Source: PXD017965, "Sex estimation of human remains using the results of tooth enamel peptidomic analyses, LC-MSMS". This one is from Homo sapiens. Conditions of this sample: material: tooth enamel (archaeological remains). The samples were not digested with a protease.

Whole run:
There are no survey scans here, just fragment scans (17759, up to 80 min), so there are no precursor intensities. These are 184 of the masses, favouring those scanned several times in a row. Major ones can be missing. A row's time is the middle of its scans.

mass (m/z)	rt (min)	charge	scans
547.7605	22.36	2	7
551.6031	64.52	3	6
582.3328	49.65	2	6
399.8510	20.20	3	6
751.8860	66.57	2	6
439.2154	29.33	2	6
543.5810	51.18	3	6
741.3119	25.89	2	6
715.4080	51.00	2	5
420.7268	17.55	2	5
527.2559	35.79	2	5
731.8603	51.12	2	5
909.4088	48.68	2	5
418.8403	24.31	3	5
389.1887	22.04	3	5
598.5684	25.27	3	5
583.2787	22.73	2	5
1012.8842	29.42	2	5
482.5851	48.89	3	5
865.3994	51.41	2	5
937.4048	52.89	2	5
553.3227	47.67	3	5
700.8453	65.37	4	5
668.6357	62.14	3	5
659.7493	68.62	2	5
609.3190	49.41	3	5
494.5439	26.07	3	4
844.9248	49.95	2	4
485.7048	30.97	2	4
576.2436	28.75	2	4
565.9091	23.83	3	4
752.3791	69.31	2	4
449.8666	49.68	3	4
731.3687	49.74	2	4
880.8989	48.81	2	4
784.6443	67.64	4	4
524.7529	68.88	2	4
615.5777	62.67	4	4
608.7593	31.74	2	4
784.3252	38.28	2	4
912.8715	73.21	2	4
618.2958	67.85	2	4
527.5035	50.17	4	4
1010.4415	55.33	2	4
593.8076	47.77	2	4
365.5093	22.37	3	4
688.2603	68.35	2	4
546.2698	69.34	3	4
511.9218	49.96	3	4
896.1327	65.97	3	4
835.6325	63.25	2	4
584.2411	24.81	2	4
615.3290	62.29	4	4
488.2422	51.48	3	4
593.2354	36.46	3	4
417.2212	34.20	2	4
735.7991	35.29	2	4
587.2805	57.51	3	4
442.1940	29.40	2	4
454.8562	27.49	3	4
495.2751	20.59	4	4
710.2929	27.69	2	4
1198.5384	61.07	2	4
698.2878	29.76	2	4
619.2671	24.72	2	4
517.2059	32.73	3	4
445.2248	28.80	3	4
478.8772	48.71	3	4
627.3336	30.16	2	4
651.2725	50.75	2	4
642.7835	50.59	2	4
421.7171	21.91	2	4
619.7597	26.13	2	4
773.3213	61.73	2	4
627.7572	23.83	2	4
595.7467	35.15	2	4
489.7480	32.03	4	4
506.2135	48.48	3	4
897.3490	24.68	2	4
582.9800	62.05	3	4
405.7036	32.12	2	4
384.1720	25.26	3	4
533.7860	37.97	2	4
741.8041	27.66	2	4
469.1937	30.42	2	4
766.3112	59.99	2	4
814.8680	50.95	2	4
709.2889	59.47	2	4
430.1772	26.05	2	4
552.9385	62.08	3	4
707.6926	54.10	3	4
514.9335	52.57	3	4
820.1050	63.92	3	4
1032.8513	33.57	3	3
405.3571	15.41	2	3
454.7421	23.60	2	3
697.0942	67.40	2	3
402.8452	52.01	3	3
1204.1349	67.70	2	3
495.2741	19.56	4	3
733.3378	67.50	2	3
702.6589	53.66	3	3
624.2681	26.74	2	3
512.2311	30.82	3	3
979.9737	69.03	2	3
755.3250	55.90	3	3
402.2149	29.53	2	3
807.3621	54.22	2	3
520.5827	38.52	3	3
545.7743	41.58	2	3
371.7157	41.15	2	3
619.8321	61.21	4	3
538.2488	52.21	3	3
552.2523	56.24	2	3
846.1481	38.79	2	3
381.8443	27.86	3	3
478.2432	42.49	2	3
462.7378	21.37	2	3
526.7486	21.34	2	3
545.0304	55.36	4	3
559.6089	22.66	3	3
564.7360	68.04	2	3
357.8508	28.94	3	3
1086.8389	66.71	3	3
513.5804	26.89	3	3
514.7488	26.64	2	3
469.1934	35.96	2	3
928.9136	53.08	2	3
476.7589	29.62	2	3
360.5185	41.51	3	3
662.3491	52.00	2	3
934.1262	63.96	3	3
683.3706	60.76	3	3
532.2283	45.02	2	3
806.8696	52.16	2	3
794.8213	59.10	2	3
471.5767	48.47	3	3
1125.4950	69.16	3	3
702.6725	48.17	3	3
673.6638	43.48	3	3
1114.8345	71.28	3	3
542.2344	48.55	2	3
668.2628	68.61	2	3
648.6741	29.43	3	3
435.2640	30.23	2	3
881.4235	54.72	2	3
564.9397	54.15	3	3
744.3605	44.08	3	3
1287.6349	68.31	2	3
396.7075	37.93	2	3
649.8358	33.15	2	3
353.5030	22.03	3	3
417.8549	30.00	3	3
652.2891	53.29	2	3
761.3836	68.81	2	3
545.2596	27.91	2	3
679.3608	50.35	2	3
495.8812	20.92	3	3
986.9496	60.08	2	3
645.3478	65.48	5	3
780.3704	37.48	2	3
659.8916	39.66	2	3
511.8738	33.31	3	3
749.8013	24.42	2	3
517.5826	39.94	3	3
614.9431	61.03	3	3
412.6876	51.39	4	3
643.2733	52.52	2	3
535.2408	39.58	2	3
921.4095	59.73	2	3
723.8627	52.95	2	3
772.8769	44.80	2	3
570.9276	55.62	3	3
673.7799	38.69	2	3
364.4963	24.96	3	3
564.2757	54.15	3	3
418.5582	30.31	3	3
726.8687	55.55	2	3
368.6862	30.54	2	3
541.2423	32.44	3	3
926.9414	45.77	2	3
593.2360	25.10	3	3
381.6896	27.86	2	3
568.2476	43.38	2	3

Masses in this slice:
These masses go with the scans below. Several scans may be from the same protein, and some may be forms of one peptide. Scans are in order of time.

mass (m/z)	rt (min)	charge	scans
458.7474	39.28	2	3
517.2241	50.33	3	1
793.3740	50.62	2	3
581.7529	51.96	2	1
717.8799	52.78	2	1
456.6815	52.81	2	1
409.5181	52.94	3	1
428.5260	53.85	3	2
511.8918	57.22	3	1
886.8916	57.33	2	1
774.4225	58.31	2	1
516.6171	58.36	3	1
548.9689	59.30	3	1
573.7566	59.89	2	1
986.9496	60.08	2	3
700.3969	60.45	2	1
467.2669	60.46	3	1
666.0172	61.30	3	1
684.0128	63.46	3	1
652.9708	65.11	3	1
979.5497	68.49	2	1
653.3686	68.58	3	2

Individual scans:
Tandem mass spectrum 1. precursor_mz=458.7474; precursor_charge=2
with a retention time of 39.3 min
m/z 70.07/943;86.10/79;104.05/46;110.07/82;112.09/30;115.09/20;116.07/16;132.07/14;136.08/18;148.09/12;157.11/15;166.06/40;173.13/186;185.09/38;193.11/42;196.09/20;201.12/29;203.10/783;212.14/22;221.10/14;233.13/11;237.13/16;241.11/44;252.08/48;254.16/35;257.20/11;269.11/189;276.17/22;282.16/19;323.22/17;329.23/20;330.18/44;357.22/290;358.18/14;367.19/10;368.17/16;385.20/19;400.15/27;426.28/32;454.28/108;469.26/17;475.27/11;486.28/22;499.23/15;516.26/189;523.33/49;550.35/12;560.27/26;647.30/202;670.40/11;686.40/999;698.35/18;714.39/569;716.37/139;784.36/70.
Hits: {"SIRPPYPS": "confident"}
From: Amelogenin, X isoform (AMELX, Q99217)
Fragment assignments:
imm. P	70.07
imm. L/I	86.10
imm. R-NH3	112.09
imm. Y	136.08
a2	173.13
y2-H2O	185.09
b2	201.12
y2	203.10
RP internal	254.16
b5²⁺	276.17
a3	329.23
b3	357.22
PPY internal	358.18
a4	426.28
b4	454.28
y5	560.27
a6	686.40
b6	714.39
y6	716.37

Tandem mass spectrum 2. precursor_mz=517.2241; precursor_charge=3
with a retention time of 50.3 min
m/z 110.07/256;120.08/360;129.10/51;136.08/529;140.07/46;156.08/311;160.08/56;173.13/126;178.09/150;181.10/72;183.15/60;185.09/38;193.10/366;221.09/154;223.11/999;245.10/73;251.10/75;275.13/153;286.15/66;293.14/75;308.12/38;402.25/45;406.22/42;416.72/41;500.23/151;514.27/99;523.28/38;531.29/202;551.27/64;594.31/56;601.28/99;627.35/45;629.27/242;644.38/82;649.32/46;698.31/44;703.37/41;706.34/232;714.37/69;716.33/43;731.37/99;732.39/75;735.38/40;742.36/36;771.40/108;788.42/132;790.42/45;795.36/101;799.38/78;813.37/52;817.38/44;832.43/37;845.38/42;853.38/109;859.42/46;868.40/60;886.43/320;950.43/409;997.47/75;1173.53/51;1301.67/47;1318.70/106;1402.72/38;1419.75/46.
Hits: {"SYGYEPM(ox)GGWLHH": "confident"}
From: Amelogenin, X isoform (AMELX, Q99217) (or a close relative)
Fragment assignments:
imm. H	110.07
imm. Y	136.08
y1	156.08
a2	223.11
b2	251.10
y2-H2O	275.13
y2	293.14
b3	308.12
y3	406.22
y5	649.32
y6	706.34
y7	853.38
y8-CH4SO	886.43
y8	950.43

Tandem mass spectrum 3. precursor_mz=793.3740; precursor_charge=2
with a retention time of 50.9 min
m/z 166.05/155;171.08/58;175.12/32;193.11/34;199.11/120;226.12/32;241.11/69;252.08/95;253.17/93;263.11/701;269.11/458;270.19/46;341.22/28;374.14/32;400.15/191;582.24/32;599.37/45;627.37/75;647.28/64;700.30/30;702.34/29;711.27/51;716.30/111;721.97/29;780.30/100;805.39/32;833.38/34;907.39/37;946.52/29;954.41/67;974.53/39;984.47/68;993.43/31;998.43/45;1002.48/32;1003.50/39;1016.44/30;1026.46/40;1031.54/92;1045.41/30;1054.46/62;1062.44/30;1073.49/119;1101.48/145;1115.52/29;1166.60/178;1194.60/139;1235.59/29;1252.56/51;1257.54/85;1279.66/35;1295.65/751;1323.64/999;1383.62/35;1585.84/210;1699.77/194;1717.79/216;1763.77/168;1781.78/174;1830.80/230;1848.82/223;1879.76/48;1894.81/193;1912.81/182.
Hits: {"IRPPYPSYGYEPM(ox)": "confident"}
From: Amelogenin, X isoform (AMELX, Q99217)
Fragment assignments:
y1	166.05
y2-CH4SO	199.11
b2-NH3	253.17
y2	263.11
b2	270.19
y3-H2O	374.14
a5	599.37
b5	627.37
b12-NH3²⁺	702.34
b9	1031.54
a10	1166.60
b10	1194.60
y11-CH4SO	1252.56
a11	1295.65
b11	1323.64

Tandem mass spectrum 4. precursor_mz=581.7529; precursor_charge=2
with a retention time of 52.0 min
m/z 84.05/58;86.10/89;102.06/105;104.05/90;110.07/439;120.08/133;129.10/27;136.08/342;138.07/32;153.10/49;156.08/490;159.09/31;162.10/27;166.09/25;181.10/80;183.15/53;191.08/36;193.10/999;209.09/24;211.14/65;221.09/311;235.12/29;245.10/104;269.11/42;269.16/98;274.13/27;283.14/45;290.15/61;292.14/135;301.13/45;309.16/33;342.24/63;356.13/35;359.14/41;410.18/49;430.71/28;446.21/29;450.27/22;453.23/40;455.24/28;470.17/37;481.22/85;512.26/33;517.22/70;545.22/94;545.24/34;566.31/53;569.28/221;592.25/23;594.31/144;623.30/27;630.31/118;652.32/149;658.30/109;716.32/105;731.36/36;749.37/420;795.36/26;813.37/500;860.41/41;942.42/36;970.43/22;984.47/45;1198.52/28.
Hits: {"GYEPM(ox)GGWLH": "confident"}
From: Amelogenin, X isoform (AMELX, Q99217) (or a close relative)
Fragment assignments:
imm. E-H2O	84.05
imm. L/I	86.10
imm. E	102.06
imm. M	104.05
imm. H	110.07
imm. Y	136.08
y1-H2O	138.07
y1	156.08
imm. W	159.09
a2	193.10
b2	221.09
PM(ox) internal	245.10
y2	269.16
GGW internal	301.13
PM(ox)GG internal	359.14
y3	455.24
y4	512.26
PM(ox)GGW internal	545.22
y5	569.28
y6-CH4SO	652.32
PM(ox)GGWL internal	658.30
y6	716.32
y7-CH4SO	749.37
y7	813.37

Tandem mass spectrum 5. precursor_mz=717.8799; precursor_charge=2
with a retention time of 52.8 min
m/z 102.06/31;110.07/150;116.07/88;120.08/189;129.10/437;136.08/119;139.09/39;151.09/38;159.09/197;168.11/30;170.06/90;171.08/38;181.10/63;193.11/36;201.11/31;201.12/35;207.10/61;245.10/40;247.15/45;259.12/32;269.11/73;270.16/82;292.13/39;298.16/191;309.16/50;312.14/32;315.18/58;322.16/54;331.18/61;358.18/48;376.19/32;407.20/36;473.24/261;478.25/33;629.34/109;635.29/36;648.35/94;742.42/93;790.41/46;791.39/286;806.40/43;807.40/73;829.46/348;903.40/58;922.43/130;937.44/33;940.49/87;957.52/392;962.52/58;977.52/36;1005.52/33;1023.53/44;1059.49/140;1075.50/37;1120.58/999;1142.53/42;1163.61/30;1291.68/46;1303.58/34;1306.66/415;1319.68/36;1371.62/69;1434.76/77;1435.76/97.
Hits: {"KWYQSIRPPYP": "confident"}
From: Amelogenin, X isoform (AMELX, Q99217)
Fragment assignments:
y1	116.07
imm. Y	136.08
imm. W	159.09
SI internal	201.12
YQ internal	292.13
b2-NH3	298.16
b2	315.18
y3-H2O	358.18
y3	376.19
y4	473.24
y5	629.34
y6	742.42
y7	829.46
y8-NH3	940.49
y8	957.52
b7	962.52
y9	1120.58
y10	1306.66
prec	1434.76
prec 13C	1435.76

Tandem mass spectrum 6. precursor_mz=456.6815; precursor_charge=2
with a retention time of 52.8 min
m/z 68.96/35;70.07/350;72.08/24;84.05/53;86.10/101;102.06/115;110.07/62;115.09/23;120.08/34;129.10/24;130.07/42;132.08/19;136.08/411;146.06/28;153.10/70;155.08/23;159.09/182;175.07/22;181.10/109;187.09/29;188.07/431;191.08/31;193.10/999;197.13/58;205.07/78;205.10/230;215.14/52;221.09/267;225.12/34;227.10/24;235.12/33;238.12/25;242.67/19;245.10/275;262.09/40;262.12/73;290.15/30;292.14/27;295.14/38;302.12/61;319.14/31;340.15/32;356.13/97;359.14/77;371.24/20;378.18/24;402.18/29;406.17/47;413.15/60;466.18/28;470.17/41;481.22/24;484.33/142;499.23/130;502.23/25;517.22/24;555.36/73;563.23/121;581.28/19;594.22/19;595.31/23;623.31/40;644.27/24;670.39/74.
Against scan 4, this peptide measures about 250.14 Da lighter. Recurring here: scan 4's b2. Shifted by that mass: that scan's y3 to 205.10 (y1 here), y4 to 262.12 (y2 here), y5 to 319.14 (y3 here), y6 to 466.18 (y4 here), y7 to 563.23 (y5 here).
Hits: {"GYEPM(ox)GGW": "confident"}
From: Amelogenin, X isoform (AMELX, Q99217) (or a close relative)
Fragment assignments:
imm. P	70.07
imm. E-H2O	84.05
imm. E	102.06
imm. Y	136.08
imm. W	159.09
y1-H2O	187.09
a2	193.10
M(ox)G internal	205.07
y1	205.10
b2	221.09
EP internal	227.10
PM(ox) internal	245.10
M(ox)GG internal	262.09
y2	262.12
PM(ox)G internal	302.12
y3	319.14
PM(ox)GG internal	359.14
y4-CH4SO	402.18
y4	466.18
y5-CH4SO	499.23
y5	563.23
b5	594.22
b7-CH4SO	644.27

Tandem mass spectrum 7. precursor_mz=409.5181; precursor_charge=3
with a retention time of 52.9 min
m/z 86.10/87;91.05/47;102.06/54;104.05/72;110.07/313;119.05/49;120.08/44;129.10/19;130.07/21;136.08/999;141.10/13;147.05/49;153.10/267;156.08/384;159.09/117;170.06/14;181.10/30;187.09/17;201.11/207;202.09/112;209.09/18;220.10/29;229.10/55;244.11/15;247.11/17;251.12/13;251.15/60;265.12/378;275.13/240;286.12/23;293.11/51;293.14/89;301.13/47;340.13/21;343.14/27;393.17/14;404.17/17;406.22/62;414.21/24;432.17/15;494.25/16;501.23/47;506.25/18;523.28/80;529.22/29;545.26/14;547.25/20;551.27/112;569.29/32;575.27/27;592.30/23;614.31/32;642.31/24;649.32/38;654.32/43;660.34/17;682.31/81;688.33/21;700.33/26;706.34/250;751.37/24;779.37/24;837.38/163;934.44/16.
Compared with scan 2, this peptide measures about 323.12 Da lighter. Shared peaks include scan 2's y1, y2, y3, y5 and y6.
Hits: {"YEPMGGWLHH": "confident"}
From: Amelogenin, X isoform (AMELX, Q99217) (or a close relative)
Fragment assignments:
imm. L/I	86.10
imm. E	102.06
imm. M	104.05
imm. H	110.07
imm. Y	136.08
y1	156.08
imm. W	159.09
PM-CO internal	201.11
PM internal	229.10
GW internal	244.11
LH internal	251.15
a2	265.12
y2-H2O	275.13
PMG internal	286.12
b2	293.11
y2	293.14
GGW internal	301.13
PMGG internal	343.14
y3	406.22
GGWL internal	414.21
MGGW internal	432.17
GWLH internal	494.25
PMGGW internal	529.22
y4	592.30
PMGGWL internal	642.31
y5	649.32
y6	706.34
y7	837.38
y8	934.44

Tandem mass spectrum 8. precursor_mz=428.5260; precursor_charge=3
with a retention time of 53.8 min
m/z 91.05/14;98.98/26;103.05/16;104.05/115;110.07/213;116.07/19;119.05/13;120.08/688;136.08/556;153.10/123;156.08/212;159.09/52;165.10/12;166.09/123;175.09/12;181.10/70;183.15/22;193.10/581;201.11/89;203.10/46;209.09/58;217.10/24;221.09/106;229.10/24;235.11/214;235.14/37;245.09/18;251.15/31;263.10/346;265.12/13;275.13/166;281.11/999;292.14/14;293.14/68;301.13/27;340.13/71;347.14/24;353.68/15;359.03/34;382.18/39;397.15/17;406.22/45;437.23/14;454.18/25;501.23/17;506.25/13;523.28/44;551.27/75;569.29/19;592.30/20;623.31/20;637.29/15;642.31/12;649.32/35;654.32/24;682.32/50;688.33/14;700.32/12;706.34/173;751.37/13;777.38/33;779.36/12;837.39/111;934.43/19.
Compared with scan 7, this peptide measures about 57.02 Da heavier. Shared peaks include that scan's y1, y2, y3, y4, y5, y6, y7 and y8.
Hits: {"GYEPMGGWLHH": "confident"}
From: Amelogenin, X isoform (AMELX, Q99217) (or a close relative)
Fragment assignments:
imm. M	104.05
imm. H	110.07
imm. Y	136.08
y1	156.08
imm. W	159.09
a2	193.10
b2	221.09
y2-H2O	275.13
y2	293.14
GGW internal	301.13
y6²⁺	353.68
y3	406.22
WLH internal	437.23
y4	592.30
PMGGWL internal	642.31
y5	649.32
y6	706.34
y7	837.39
y8	934.43

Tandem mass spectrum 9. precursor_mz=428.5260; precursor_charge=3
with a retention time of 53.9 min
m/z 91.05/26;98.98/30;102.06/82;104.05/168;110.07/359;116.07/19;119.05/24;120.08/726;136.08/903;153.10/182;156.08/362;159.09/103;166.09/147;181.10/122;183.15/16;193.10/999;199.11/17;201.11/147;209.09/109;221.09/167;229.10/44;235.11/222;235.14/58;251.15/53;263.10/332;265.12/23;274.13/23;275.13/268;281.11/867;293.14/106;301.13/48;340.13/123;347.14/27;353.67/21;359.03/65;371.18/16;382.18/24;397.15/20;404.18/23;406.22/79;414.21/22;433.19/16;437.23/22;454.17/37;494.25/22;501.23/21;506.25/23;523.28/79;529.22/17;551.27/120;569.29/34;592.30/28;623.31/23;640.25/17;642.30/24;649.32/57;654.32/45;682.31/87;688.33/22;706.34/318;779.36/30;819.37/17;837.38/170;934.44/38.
Same precursor as scan 8 and at about the same time. The peaks in common include that scan's y2, y3, y4, y5, y6, y6²⁺, y7 and y8.
Hits: {"GYEPMGGWLHH": "confident"}
From: Amelogenin, X isoform (AMELX, Q99217) (or a close relative)
Fragment assignments:
imm. E	102.06
imm. M	104.05
imm. H	110.07
imm. Y	136.08
y1	156.08
imm. W	159.09
a2	193.10
PM-CO internal	201.11
b2	221.09
PM internal	229.10
LH internal	251.15
y2-H2O	275.13
y2	293.14
GGW internal	301.13
y6²⁺	353.67
y3	406.22
GGWL internal	414.21
WLH internal	437.23
GWLH internal	494.25
PMGGW internal	529.22
y4	592.30
PMGGWL internal	642.30
y5	649.32
y6	706.34
y7	837.38
y8	934.44

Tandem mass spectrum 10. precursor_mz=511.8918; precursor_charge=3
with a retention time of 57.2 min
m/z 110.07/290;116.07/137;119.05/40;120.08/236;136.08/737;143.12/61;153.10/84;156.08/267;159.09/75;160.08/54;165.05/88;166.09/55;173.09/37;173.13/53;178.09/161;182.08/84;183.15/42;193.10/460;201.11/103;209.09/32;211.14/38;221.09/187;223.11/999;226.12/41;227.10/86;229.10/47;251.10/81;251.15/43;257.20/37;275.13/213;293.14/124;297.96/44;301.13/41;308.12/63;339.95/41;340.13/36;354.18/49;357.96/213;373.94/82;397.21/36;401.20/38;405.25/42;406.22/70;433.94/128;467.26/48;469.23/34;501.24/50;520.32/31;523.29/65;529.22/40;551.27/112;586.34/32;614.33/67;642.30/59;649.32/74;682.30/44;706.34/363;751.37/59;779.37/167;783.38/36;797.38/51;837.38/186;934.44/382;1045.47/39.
Compared with scan 2, this peptide measures about 16.00 Da lighter. The peaks in common include that scan's b2, b3, y1, y2, y3, y5 and y6. Moved by the same mass: scan 2's y7 to 837.38, y8 to 934.44.
Hits: {"SYGYEPMGGWLHH": "confident"}
From: Amelogenin, X isoform (AMELX, Q99217) (or a close relative)
Fragment assignments:
imm. H	110.07
imm. Y	136.08
y1	156.08
imm. W	159.09
YG-CO internal	193.10
PM-CO internal	201.11
EP-H2O internal	209.09
YG internal	221.09
a2	223.11
EP internal	227.10
PM internal	229.10
b2	251.10
LH internal	251.15
y2-H2O	275.13
y2	293.14
GGW internal	301.13
b3	308.12
y3	406.22
PMGGW internal	529.22
PMGGWL internal	642.30
y5	649.32
y6	706.34
y7	837.38
y8	934.44
y9-H2O	1045.47

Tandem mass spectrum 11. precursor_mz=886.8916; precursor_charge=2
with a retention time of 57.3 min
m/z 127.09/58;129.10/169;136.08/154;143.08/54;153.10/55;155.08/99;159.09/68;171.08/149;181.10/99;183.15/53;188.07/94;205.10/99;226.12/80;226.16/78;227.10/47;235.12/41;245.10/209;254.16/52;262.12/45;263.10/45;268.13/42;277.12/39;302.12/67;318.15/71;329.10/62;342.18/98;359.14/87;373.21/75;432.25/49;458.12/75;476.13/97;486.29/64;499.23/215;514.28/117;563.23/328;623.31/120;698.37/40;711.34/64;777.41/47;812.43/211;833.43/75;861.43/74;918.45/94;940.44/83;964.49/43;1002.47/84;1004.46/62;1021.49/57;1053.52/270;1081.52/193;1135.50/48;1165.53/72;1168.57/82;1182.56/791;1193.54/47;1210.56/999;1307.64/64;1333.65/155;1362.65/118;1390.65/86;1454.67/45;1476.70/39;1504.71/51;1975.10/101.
Relative to scan 6, the neutral mass is about 860.42 Da heavier. Shared peaks include that scan's y1, y2 and y5. Moved by the same mass: scan 6's b2 to 1081.52 (b9 here).
Hits: {"RPPYPSYGYEPM(ox)GGW": "confident"}
From: Amelogenin, X isoform (AMELX, Q99217)
Fragment assignments:
imm. Y	136.08
imm. W	159.09
y1	205.10
b2	254.16
y2	262.12
PM(ox)G internal	302.12
PM(ox)GG internal	359.14
a4	486.29
y5-CH4SO	499.23
b4	514.28
y5	563.23
a7	833.43
b7	861.43
b8	918.45
a9	1053.52
b9	1081.52
a10	1182.56
b10-NH3	1193.54
b10	1210.56
b12-CH4SO	1390.65

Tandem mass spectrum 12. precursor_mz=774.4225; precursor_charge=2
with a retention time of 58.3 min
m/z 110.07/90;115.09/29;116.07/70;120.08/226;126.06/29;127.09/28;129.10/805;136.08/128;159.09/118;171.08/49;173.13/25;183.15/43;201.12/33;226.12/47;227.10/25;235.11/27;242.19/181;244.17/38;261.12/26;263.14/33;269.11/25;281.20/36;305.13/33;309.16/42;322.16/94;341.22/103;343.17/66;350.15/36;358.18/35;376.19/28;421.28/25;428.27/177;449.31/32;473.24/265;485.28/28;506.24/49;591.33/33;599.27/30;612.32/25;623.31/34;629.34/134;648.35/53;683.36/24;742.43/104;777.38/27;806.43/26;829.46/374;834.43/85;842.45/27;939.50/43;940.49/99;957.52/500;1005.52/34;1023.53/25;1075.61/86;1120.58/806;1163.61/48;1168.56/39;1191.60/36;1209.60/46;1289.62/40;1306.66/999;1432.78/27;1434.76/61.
Relative to scan 5, this peptide measures about 113.09 Da heavier. Shared peaks include that scan's y3, y4, y5, y6, y7, y8, y9 and y10. Moved by the same mass: scan 5's b2 to 428.27 (b3 here), b7 to 1075.61 (b8 here).
Hits: {"LKWYQSIRPPYP": "confident"}
From: Amelogenin, X isoform (AMELX, Q99217)
Fragment assignments:
y1	116.07
imm. Y	136.08
imm. W	159.09
SI-CO internal	173.13
SI internal	201.12
b2	242.19
y2-H2O	261.12
WY-CO internal	322.16
WY internal	350.15
y3-H2O	358.18
y3	376.19
b3	428.27
y4	473.24
QSIR internal	485.28
b4	591.33
y5-NH3	612.32
y5	629.34
y6	742.43
b6	806.43
y7	829.46
y8-H2O	939.50
y8-NH3	940.49
y8	957.52
b8	1075.61
y9	1120.58
y10-NH3	1289.62
y10	1306.66
b11	1432.78
y11	1434.76

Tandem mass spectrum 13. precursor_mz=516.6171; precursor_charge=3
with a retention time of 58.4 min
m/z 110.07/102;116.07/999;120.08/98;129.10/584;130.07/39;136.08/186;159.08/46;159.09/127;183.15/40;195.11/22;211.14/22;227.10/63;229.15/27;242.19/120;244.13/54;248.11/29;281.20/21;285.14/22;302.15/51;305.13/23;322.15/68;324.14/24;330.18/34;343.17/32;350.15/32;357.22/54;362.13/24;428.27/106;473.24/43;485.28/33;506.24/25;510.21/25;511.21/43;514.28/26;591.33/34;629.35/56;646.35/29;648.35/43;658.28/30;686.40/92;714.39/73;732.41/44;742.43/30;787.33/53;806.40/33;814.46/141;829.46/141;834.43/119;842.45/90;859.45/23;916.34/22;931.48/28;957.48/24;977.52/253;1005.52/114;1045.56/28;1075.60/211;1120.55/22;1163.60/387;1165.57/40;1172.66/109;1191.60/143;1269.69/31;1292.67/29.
The same neutral mass as scan 12, at another charge and at about the same time. Recurring here: that scan's b3, b4, b8, y1, y4, y5, y6 and y7.
Hits: {"LKWYQSIRPPYP": "confident"}
From: Amelogenin, X isoform (AMELX, Q99217)
Fragment assignments:
y1	116.07
imm. Y	136.08
imm. W	159.09
b2	242.19
b3	428.27
y4	473.24
QSIR internal	485.28
RPPY internal	514.28
b4	591.33
y5	629.35
y6	742.43
y7	829.46
b8	1075.60
b9	1172.66

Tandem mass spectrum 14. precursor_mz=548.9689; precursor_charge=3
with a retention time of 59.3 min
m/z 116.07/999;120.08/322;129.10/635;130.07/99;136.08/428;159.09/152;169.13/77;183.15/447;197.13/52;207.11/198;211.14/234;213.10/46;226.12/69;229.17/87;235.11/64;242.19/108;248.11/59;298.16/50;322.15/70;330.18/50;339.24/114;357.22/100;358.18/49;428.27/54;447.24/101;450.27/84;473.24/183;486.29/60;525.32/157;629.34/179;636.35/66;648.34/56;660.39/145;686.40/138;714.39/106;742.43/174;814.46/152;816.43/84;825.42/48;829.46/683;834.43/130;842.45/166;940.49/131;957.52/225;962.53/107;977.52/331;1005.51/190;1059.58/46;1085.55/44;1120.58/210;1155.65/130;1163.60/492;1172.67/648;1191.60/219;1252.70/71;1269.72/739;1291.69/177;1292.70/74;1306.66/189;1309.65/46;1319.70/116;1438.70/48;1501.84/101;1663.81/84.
Relative to scan 12, the neutral mass is about 97.05 Da heavier. Shared peaks include scan 12's y1, y4, y5, y6, y7, y8, y9 and y10. Shifted by that mass: scan 12's b2 to 339.24 (b3 here), b3 to 525.32 (b4 here).
Hits: {"PLKWYQSIRPPYP": "confident"}
From: Amelogenin, X isoform (AMELX, Q99217)
Fragment assignments:
y1	116.07
imm. Y	136.08
imm. W	159.09
a2	183.15
b2	211.14
LK internal	242.19
b3	339.24
SIR internal	357.22
y3-H2O	358.18
LKW internal	428.27
y4	473.24
b4	525.32
y5	629.34
y6	742.43
y7	829.46
y8-NH3	940.49
y8	957.52
y9	1120.58
b10-NH3	1252.70
b10	1269.72
y10	1306.66

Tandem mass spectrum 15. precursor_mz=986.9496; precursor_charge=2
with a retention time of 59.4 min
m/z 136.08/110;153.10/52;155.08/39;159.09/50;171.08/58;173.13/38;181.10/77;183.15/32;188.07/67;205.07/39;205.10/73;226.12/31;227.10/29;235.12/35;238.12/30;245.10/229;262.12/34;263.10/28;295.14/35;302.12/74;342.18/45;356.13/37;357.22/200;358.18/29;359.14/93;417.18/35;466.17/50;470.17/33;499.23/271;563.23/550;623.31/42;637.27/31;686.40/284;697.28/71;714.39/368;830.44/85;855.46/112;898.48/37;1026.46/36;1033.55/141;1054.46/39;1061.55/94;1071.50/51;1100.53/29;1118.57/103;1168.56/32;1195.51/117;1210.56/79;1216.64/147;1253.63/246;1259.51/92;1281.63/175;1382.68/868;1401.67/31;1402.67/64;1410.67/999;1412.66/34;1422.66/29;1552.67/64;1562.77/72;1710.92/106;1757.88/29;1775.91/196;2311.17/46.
Against scan 11, this peptide measures about 200.12 Da heavier. Shared peaks include scan 11's y1, y2 and y5. Shifted by that mass: that scan's b4 to 714.39 (b6 here), b7 to 1061.55 (b9 here), b8 to 1118.57 (b10 here), b9 to 1281.63 (b11 here), b10 to 1410.67 (b12 here).
Hits: {"SIRPPYPSYGYEPM(ox)GGW": "confident"}
From: Amelogenin, X isoform (AMELX, Q99217)
Fragment assignments:
imm. Y	136.08
imm. W	159.09
a2	173.13
M(ox)G internal	205.07
y1	205.10
EP internal	227.10
PM(ox) internal	245.10
y2	262.12
PM(ox)G internal	302.12
b3	357.22
PPY internal	358.18
PM(ox)GG internal	359.14
y4	466.17
y5-CH4SO	499.23
y5	563.23
a6	686.40
b6	714.39
b8	898.48
a9	1033.55
b9	1061.55
b10	1118.57
y11-CH4SO	1195.51
a11	1253.63
y11	1259.51
b11	1281.63
a12	1382.68
b12	1410.67
y14-CH4SO	1552.67

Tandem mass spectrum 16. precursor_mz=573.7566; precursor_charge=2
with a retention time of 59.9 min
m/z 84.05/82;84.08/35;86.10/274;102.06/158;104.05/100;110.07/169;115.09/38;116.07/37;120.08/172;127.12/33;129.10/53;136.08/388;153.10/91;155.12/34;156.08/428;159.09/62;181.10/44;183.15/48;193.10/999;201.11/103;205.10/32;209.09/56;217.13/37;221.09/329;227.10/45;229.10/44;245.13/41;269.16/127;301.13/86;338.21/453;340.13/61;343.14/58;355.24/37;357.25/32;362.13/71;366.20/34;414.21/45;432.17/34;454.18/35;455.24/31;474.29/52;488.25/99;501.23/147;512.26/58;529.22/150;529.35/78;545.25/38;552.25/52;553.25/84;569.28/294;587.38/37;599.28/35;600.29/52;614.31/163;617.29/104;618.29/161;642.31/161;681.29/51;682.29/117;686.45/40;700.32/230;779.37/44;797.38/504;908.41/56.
Compared with scan 4, this peptide measures about 15.99 Da lighter. The peaks in common include scan 4's b2, y1, y2, y3, y4 and y5. Shifted by that mass: scan 4's y6 to 700.32, y7 to 797.38.
Hits: {"GYEPMGGWLH": "confident"}
From: Amelogenin, X isoform (AMELX, Q99217) (or a close relative)
Fragment assignments:
imm. E-H2O	84.05
imm. L/I	86.10
imm. E	102.06
imm. M	104.05
imm. H	110.07
imm. Y	136.08
y1	156.08
imm. W	159.09
a2	193.10
PM-CO internal	201.11
EP-H2O internal	209.09
b2	221.09
EP internal	227.10
PM internal	229.10
y2	269.16
GGW internal	301.13
PMGG internal	343.14
GGWL internal	414.21
MGGW internal	432.17
y3	455.24
y4	512.26
PMGGW internal	529.22
y9²⁺	545.25
y5	569.28
PMGGWL internal	642.31
y6	700.32
y7	797.38
y8-H2O	908.41

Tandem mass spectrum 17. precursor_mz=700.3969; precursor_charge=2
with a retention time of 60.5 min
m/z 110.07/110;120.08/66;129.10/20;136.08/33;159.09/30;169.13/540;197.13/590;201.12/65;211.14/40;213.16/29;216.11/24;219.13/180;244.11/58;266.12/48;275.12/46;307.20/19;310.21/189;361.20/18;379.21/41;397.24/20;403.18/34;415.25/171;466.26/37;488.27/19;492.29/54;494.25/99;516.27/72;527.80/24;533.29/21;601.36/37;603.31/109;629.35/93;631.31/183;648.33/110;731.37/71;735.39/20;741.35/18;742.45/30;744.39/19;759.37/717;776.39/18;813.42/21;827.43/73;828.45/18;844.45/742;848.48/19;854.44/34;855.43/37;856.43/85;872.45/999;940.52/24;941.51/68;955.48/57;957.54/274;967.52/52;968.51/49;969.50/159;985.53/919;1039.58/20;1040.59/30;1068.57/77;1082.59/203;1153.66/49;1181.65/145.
Hits: {"GWLHHQIIPVLS": "confident"}
From: Amelogenin, X isoform (AMELX, Q99217)
Fragment assignments:
imm. H	110.07
imm. W	159.09
PV-CO internal	169.13
PV internal	197.13
y2-H2O	201.12
IP internal	211.14
VL internal	213.16
a2	216.11
y2	219.13
b2	244.11
HQ internal	266.12
HH internal	275.12
IPV internal	310.21
HQI internal	379.21
y4-H2O	397.24
HHQ internal	403.18
y4	415.25
a4	466.26
HQII internal	492.29
b4	494.25
LHHQ internal	516.27
b9-NH3²⁺	533.29
a5	603.31
b5	631.31
a6	731.37
b6-H2O	741.35
b6	759.37
a7	844.45
b7-H2O	854.44
b7-NH3	855.43
b7	872.45
a8	957.54
b8-H2O	967.52
b8-NH3	968.51
b8	985.53
b9	1082.59
a10	1153.66
b10	1181.65

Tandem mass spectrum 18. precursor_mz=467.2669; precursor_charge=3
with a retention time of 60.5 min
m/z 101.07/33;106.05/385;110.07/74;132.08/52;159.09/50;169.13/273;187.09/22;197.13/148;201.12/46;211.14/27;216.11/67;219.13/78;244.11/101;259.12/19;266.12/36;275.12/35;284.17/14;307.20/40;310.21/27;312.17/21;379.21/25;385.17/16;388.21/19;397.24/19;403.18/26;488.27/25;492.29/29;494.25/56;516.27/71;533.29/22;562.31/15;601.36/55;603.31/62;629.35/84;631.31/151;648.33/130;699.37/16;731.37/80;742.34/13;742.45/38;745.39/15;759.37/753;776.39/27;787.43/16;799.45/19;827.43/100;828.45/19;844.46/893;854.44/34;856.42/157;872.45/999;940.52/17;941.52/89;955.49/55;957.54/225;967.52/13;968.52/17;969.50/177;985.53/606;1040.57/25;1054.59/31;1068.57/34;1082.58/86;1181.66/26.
Same neutral mass as scan 17, at another charge and at about the same time. The peaks in common include scan 17's b4, b5, b6, b7, b8, b9, b10 and y2.
Hits: {"GWLHHQIIPVLS": "confident"}
From: Amelogenin, X isoform (AMELX, Q99217)
Fragment assignments:
imm. Q	101.07
y1	106.05
imm. H	110.07
imm. W	159.09
PV-CO internal	169.13
PV internal	197.13
y2-H2O	201.12
IP internal	211.14
a2	216.11
y2	219.13
b2	244.11
HQ internal	266.12
HH internal	275.12
IPV internal	310.21
HQI internal	379.21
LHH internal	388.21
y4-H2O	397.24
HHQ internal	403.18
HQII internal	492.29
b4	494.25
LHHQ internal	516.27
a5	603.31
b5	631.31
a6	731.37
b6-NH3	742.34
b6	759.37
a7	844.46
b7-H2O	854.44
b7	872.45
a8	957.54
b8-H2O	967.52
b8	985.53
a9	1054.59
b9	1082.58
b10	1181.66

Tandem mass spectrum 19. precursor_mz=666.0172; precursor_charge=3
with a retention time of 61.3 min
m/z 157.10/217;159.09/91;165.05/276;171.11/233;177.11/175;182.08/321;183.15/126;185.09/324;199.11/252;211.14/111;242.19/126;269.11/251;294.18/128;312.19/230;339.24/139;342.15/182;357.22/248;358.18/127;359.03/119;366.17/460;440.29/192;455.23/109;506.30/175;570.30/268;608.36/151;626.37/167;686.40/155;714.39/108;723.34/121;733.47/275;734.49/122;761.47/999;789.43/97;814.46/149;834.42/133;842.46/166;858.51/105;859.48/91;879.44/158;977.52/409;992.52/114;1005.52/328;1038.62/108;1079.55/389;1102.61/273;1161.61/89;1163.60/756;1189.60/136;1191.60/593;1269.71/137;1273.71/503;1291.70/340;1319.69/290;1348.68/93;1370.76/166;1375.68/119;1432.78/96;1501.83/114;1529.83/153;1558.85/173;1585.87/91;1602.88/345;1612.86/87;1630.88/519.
Hits: {"TPLKWYQSIRPPYPSY": "confident"}
From: Amelogenin, X isoform (AMELX, Q99217)
Fragment assignments:
imm. W	159.09
a2	171.11
y1	182.08
b2	199.11
y2	269.11
b3-H2O	294.18
b3	312.19
PLK internal	339.24
SIR internal	357.22
PPY internal	358.18
y3	366.17
b4	440.29
PPYP internal	455.23
b5-H2O	608.36
b5	626.37
y6	723.34
b6	789.43
y7	879.44
y8	992.52
y9	1079.55
y10-H2O	1189.60
b10	1273.71
b11	1370.76
a13	1602.88
b13-H2O	1612.86
b13	1630.88

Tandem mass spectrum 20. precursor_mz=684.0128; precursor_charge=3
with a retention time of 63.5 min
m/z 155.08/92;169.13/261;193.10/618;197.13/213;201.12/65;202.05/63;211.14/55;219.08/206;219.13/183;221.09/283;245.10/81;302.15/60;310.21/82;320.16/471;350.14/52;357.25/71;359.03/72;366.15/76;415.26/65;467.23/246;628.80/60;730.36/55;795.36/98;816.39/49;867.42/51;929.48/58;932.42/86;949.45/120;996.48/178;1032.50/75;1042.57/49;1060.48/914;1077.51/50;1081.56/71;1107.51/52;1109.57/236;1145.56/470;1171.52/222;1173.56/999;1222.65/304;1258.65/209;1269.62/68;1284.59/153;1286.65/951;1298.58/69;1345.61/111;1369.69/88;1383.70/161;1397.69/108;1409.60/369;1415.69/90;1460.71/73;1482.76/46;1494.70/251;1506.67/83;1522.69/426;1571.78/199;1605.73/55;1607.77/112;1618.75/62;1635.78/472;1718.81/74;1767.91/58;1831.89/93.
Against scan 17, this peptide measures about 650.24 Da heavier. Recurring here: scan 17's y2 and y4. Moved by the same mass: scan 17's b6 to 1409.60 (b12 here), b7 to 1522.69 (b13 here), b8 to 1635.78 (b14 here), b10 to 1831.89 (b16 here).
Hits: {"GYEPM(ox)GGWLHHQIIPVLS": "probable"}
From: Amelogenin, X isoform (AMELX, Q99217)
Fragment assignments:
a2	193.10
y2-H2O	201.12
y2	219.13
b2	221.09
IPV internal	310.21
b3	350.14
y4	415.26
b12-CH4SO	1345.61
b12	1409.60
a13	1494.70
b13	1522.69
b14-CH4SO	1571.78
b14-NH3	1618.75
b14	1635.78
b16-CH4SO	1767.91
b16	1831.89

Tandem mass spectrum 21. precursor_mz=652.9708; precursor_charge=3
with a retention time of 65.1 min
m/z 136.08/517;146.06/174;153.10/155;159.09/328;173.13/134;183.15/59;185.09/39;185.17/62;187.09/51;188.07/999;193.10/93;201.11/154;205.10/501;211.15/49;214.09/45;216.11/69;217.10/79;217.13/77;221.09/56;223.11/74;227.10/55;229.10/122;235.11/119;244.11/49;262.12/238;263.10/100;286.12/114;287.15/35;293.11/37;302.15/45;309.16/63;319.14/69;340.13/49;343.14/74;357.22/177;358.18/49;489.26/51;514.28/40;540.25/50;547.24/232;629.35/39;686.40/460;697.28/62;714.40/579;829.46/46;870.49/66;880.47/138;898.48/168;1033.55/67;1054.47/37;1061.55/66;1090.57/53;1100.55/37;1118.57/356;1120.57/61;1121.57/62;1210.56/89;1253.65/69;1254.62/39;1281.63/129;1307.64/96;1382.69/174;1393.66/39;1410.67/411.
Against scan 15, this peptide measures about 15.99 Da lighter. Recurring here: that scan's b6, b8, b9, b10, b11, b12, y1 and y2. Moved by the same mass: that scan's y5 to 547.24.
Hits: {"SIRPPYPSYGYEPMGGW": "confident"}
From: Amelogenin, X isoform (AMELX, Q99217)
Fragment assignments:
imm. Y	136.08
imm. W	159.09
a2	173.13
PS internal	185.09
y1-H2O	187.09
YG-CO internal	193.10
PM-CO internal	201.11
y1	205.10
YG internal	221.09
EP internal	227.10
PM internal	229.10
y2-H2O	244.11
y2	262.12
PMG internal	286.12
YE internal	293.11
y3	319.14
PMGG internal	343.14
b3	357.22
PPY internal	358.18
RPPY internal	514.28
y5	547.24
a6	686.40
b6	714.40
a8	870.49
b8-H2O	880.47
b8	898.48
a9	1033.55
b9	1061.55
a10	1090.57
b10-H2O	1100.55
b10	1118.57
b11	1281.63
a12	1382.69
b12	1410.67

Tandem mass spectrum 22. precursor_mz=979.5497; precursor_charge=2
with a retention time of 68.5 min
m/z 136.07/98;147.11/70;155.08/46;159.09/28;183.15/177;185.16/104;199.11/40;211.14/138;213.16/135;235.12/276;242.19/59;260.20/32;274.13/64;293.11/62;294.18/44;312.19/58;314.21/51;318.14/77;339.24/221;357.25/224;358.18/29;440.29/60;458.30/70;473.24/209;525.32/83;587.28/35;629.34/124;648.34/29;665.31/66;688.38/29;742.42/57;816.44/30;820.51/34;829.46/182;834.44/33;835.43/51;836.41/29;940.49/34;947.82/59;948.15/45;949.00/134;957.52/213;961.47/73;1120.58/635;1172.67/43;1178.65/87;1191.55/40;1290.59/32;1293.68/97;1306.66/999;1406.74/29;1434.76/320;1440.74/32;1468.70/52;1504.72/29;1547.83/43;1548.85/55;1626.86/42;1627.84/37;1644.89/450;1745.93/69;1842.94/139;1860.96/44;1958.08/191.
Relative to scan 14, the neutral mass is about 313.20 Da heavier. The peaks in common include scan 14's y4, y5, y6, y7, y8, y9 and y10.
Hits: {"VLTPLKWYQSIRPPYP": "confident"}
From: Amelogenin, X isoform (AMELX, Q99217)
Fragment assignments:
imm. W	159.09
PL-CO internal	183.15
a2	185.16
TP internal	199.11
PL internal	211.14
b2	213.16
LK internal	242.19
LTP-H2O internal	294.18
LTP internal	312.19
b3	314.21
PLK internal	339.24
y3-H2O	358.18
TPLK internal	440.29
y4	473.24
PLKW internal	525.32
y5	629.34
PLKWY internal	688.38
y6	742.42
PLKWYQ internal	816.44
b7-H2O	820.51
y7	829.46
y8-NH3	940.49
y8	957.52
y9	1120.58
y10	1306.66
y11	1434.76
y12	1547.83
y12 13C	1548.85
y13	1644.89
y14	1745.93
prec	1958.08

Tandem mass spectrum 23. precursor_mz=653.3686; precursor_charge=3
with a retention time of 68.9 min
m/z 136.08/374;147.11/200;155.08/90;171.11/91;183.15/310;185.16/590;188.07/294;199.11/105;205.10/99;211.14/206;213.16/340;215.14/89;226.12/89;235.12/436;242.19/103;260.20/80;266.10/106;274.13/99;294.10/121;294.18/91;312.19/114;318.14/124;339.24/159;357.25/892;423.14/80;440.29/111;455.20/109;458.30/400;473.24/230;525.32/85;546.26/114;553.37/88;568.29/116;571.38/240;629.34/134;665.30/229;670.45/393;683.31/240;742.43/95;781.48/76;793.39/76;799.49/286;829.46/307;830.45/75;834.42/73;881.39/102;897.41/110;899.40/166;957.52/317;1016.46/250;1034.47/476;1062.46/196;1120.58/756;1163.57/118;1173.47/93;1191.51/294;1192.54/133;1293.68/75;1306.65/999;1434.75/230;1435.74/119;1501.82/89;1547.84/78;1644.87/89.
The same neutral mass as scan 22, at another charge and at about the same time. Shared peaks include scan 22's y6, y7, y8, y9, y10, y11, y12 and y13.
Hits: {"VLTPLKWYQSIRPPYP": "confident"}
From: Amelogenin, X isoform (AMELX, Q99217)
Fragment assignments:
imm. Y	136.08
a2	185.16
b2	213.16
LTP-H2O internal	294.18
LTP internal	312.19
PLK internal	339.24
TPLK internal	440.29
y4	473.24
PLKW internal	525.32
y5	629.34
y6	742.43
y7	829.46
y8	957.52
y9	1120.58
y10	1306.65
y11	1434.75
y12	1547.84
y13	1644.87

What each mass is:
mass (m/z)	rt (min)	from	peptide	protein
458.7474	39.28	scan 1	SIRPPYPS	AMELX
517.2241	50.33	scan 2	SYGYEPM(ox)GGWLHH	AMELX (or a close relative)
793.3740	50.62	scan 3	IRPPYPSYGYEPM(ox)	AMELX
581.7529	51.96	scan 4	GYEPM(ox)GGWLH	AMELX (or a close relative)
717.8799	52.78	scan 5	KWYQSIRPPYP	AMELX
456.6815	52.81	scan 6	GYEPM(ox)GGW	AMELX (or a close relative)
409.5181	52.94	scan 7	YEPMGGWLHH	AMELX (or a close relative)
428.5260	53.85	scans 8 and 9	GYEPMGGWLHH	AMELX (or a close relative)
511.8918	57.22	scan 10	SYGYEPMGGWLHH	AMELX (or a close relative)
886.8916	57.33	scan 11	RPPYPSYGYEPM(ox)GGW	AMELX
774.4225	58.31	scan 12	LKWYQSIRPPYP	AMELX
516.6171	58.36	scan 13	LKWYQSIRPPYP	AMELX
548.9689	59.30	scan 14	PLKWYQSIRPPYP	AMELX
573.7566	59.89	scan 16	GYEPMGGWLH	AMELX (or a close relative)
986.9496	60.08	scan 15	SIRPPYPSYGYEPM(ox)GGW	AMELX
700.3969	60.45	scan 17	GWLHHQIIPVLS	AMELX
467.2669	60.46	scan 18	GWLHHQIIPVLS	AMELX
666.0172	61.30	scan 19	TPLKWYQSIRPPYPSY	AMELX
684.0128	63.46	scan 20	GYEPM(ox)GGWLHHQIIPVLS	AMELX
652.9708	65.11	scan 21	SIRPPYPSYGYEPMGGW	AMELX
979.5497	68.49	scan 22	VLTPLKWYQSIRPPYP	AMELX
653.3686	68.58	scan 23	VLTPLKWYQSIRPPYP	AMELX

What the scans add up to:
- Scans 1, 2, 3, 4, 5, 6, 7, 8, 9, 10, 11, 12, 13, 14, 15, 16, 17, 18, 19, 20, 21, 22 and 23: 16 peptides of Amelogenin, X isoform (AMELX, Q99217). These scans cover residues 35-70 of its 191 residues. 5 of the peptides could also come from a close relative.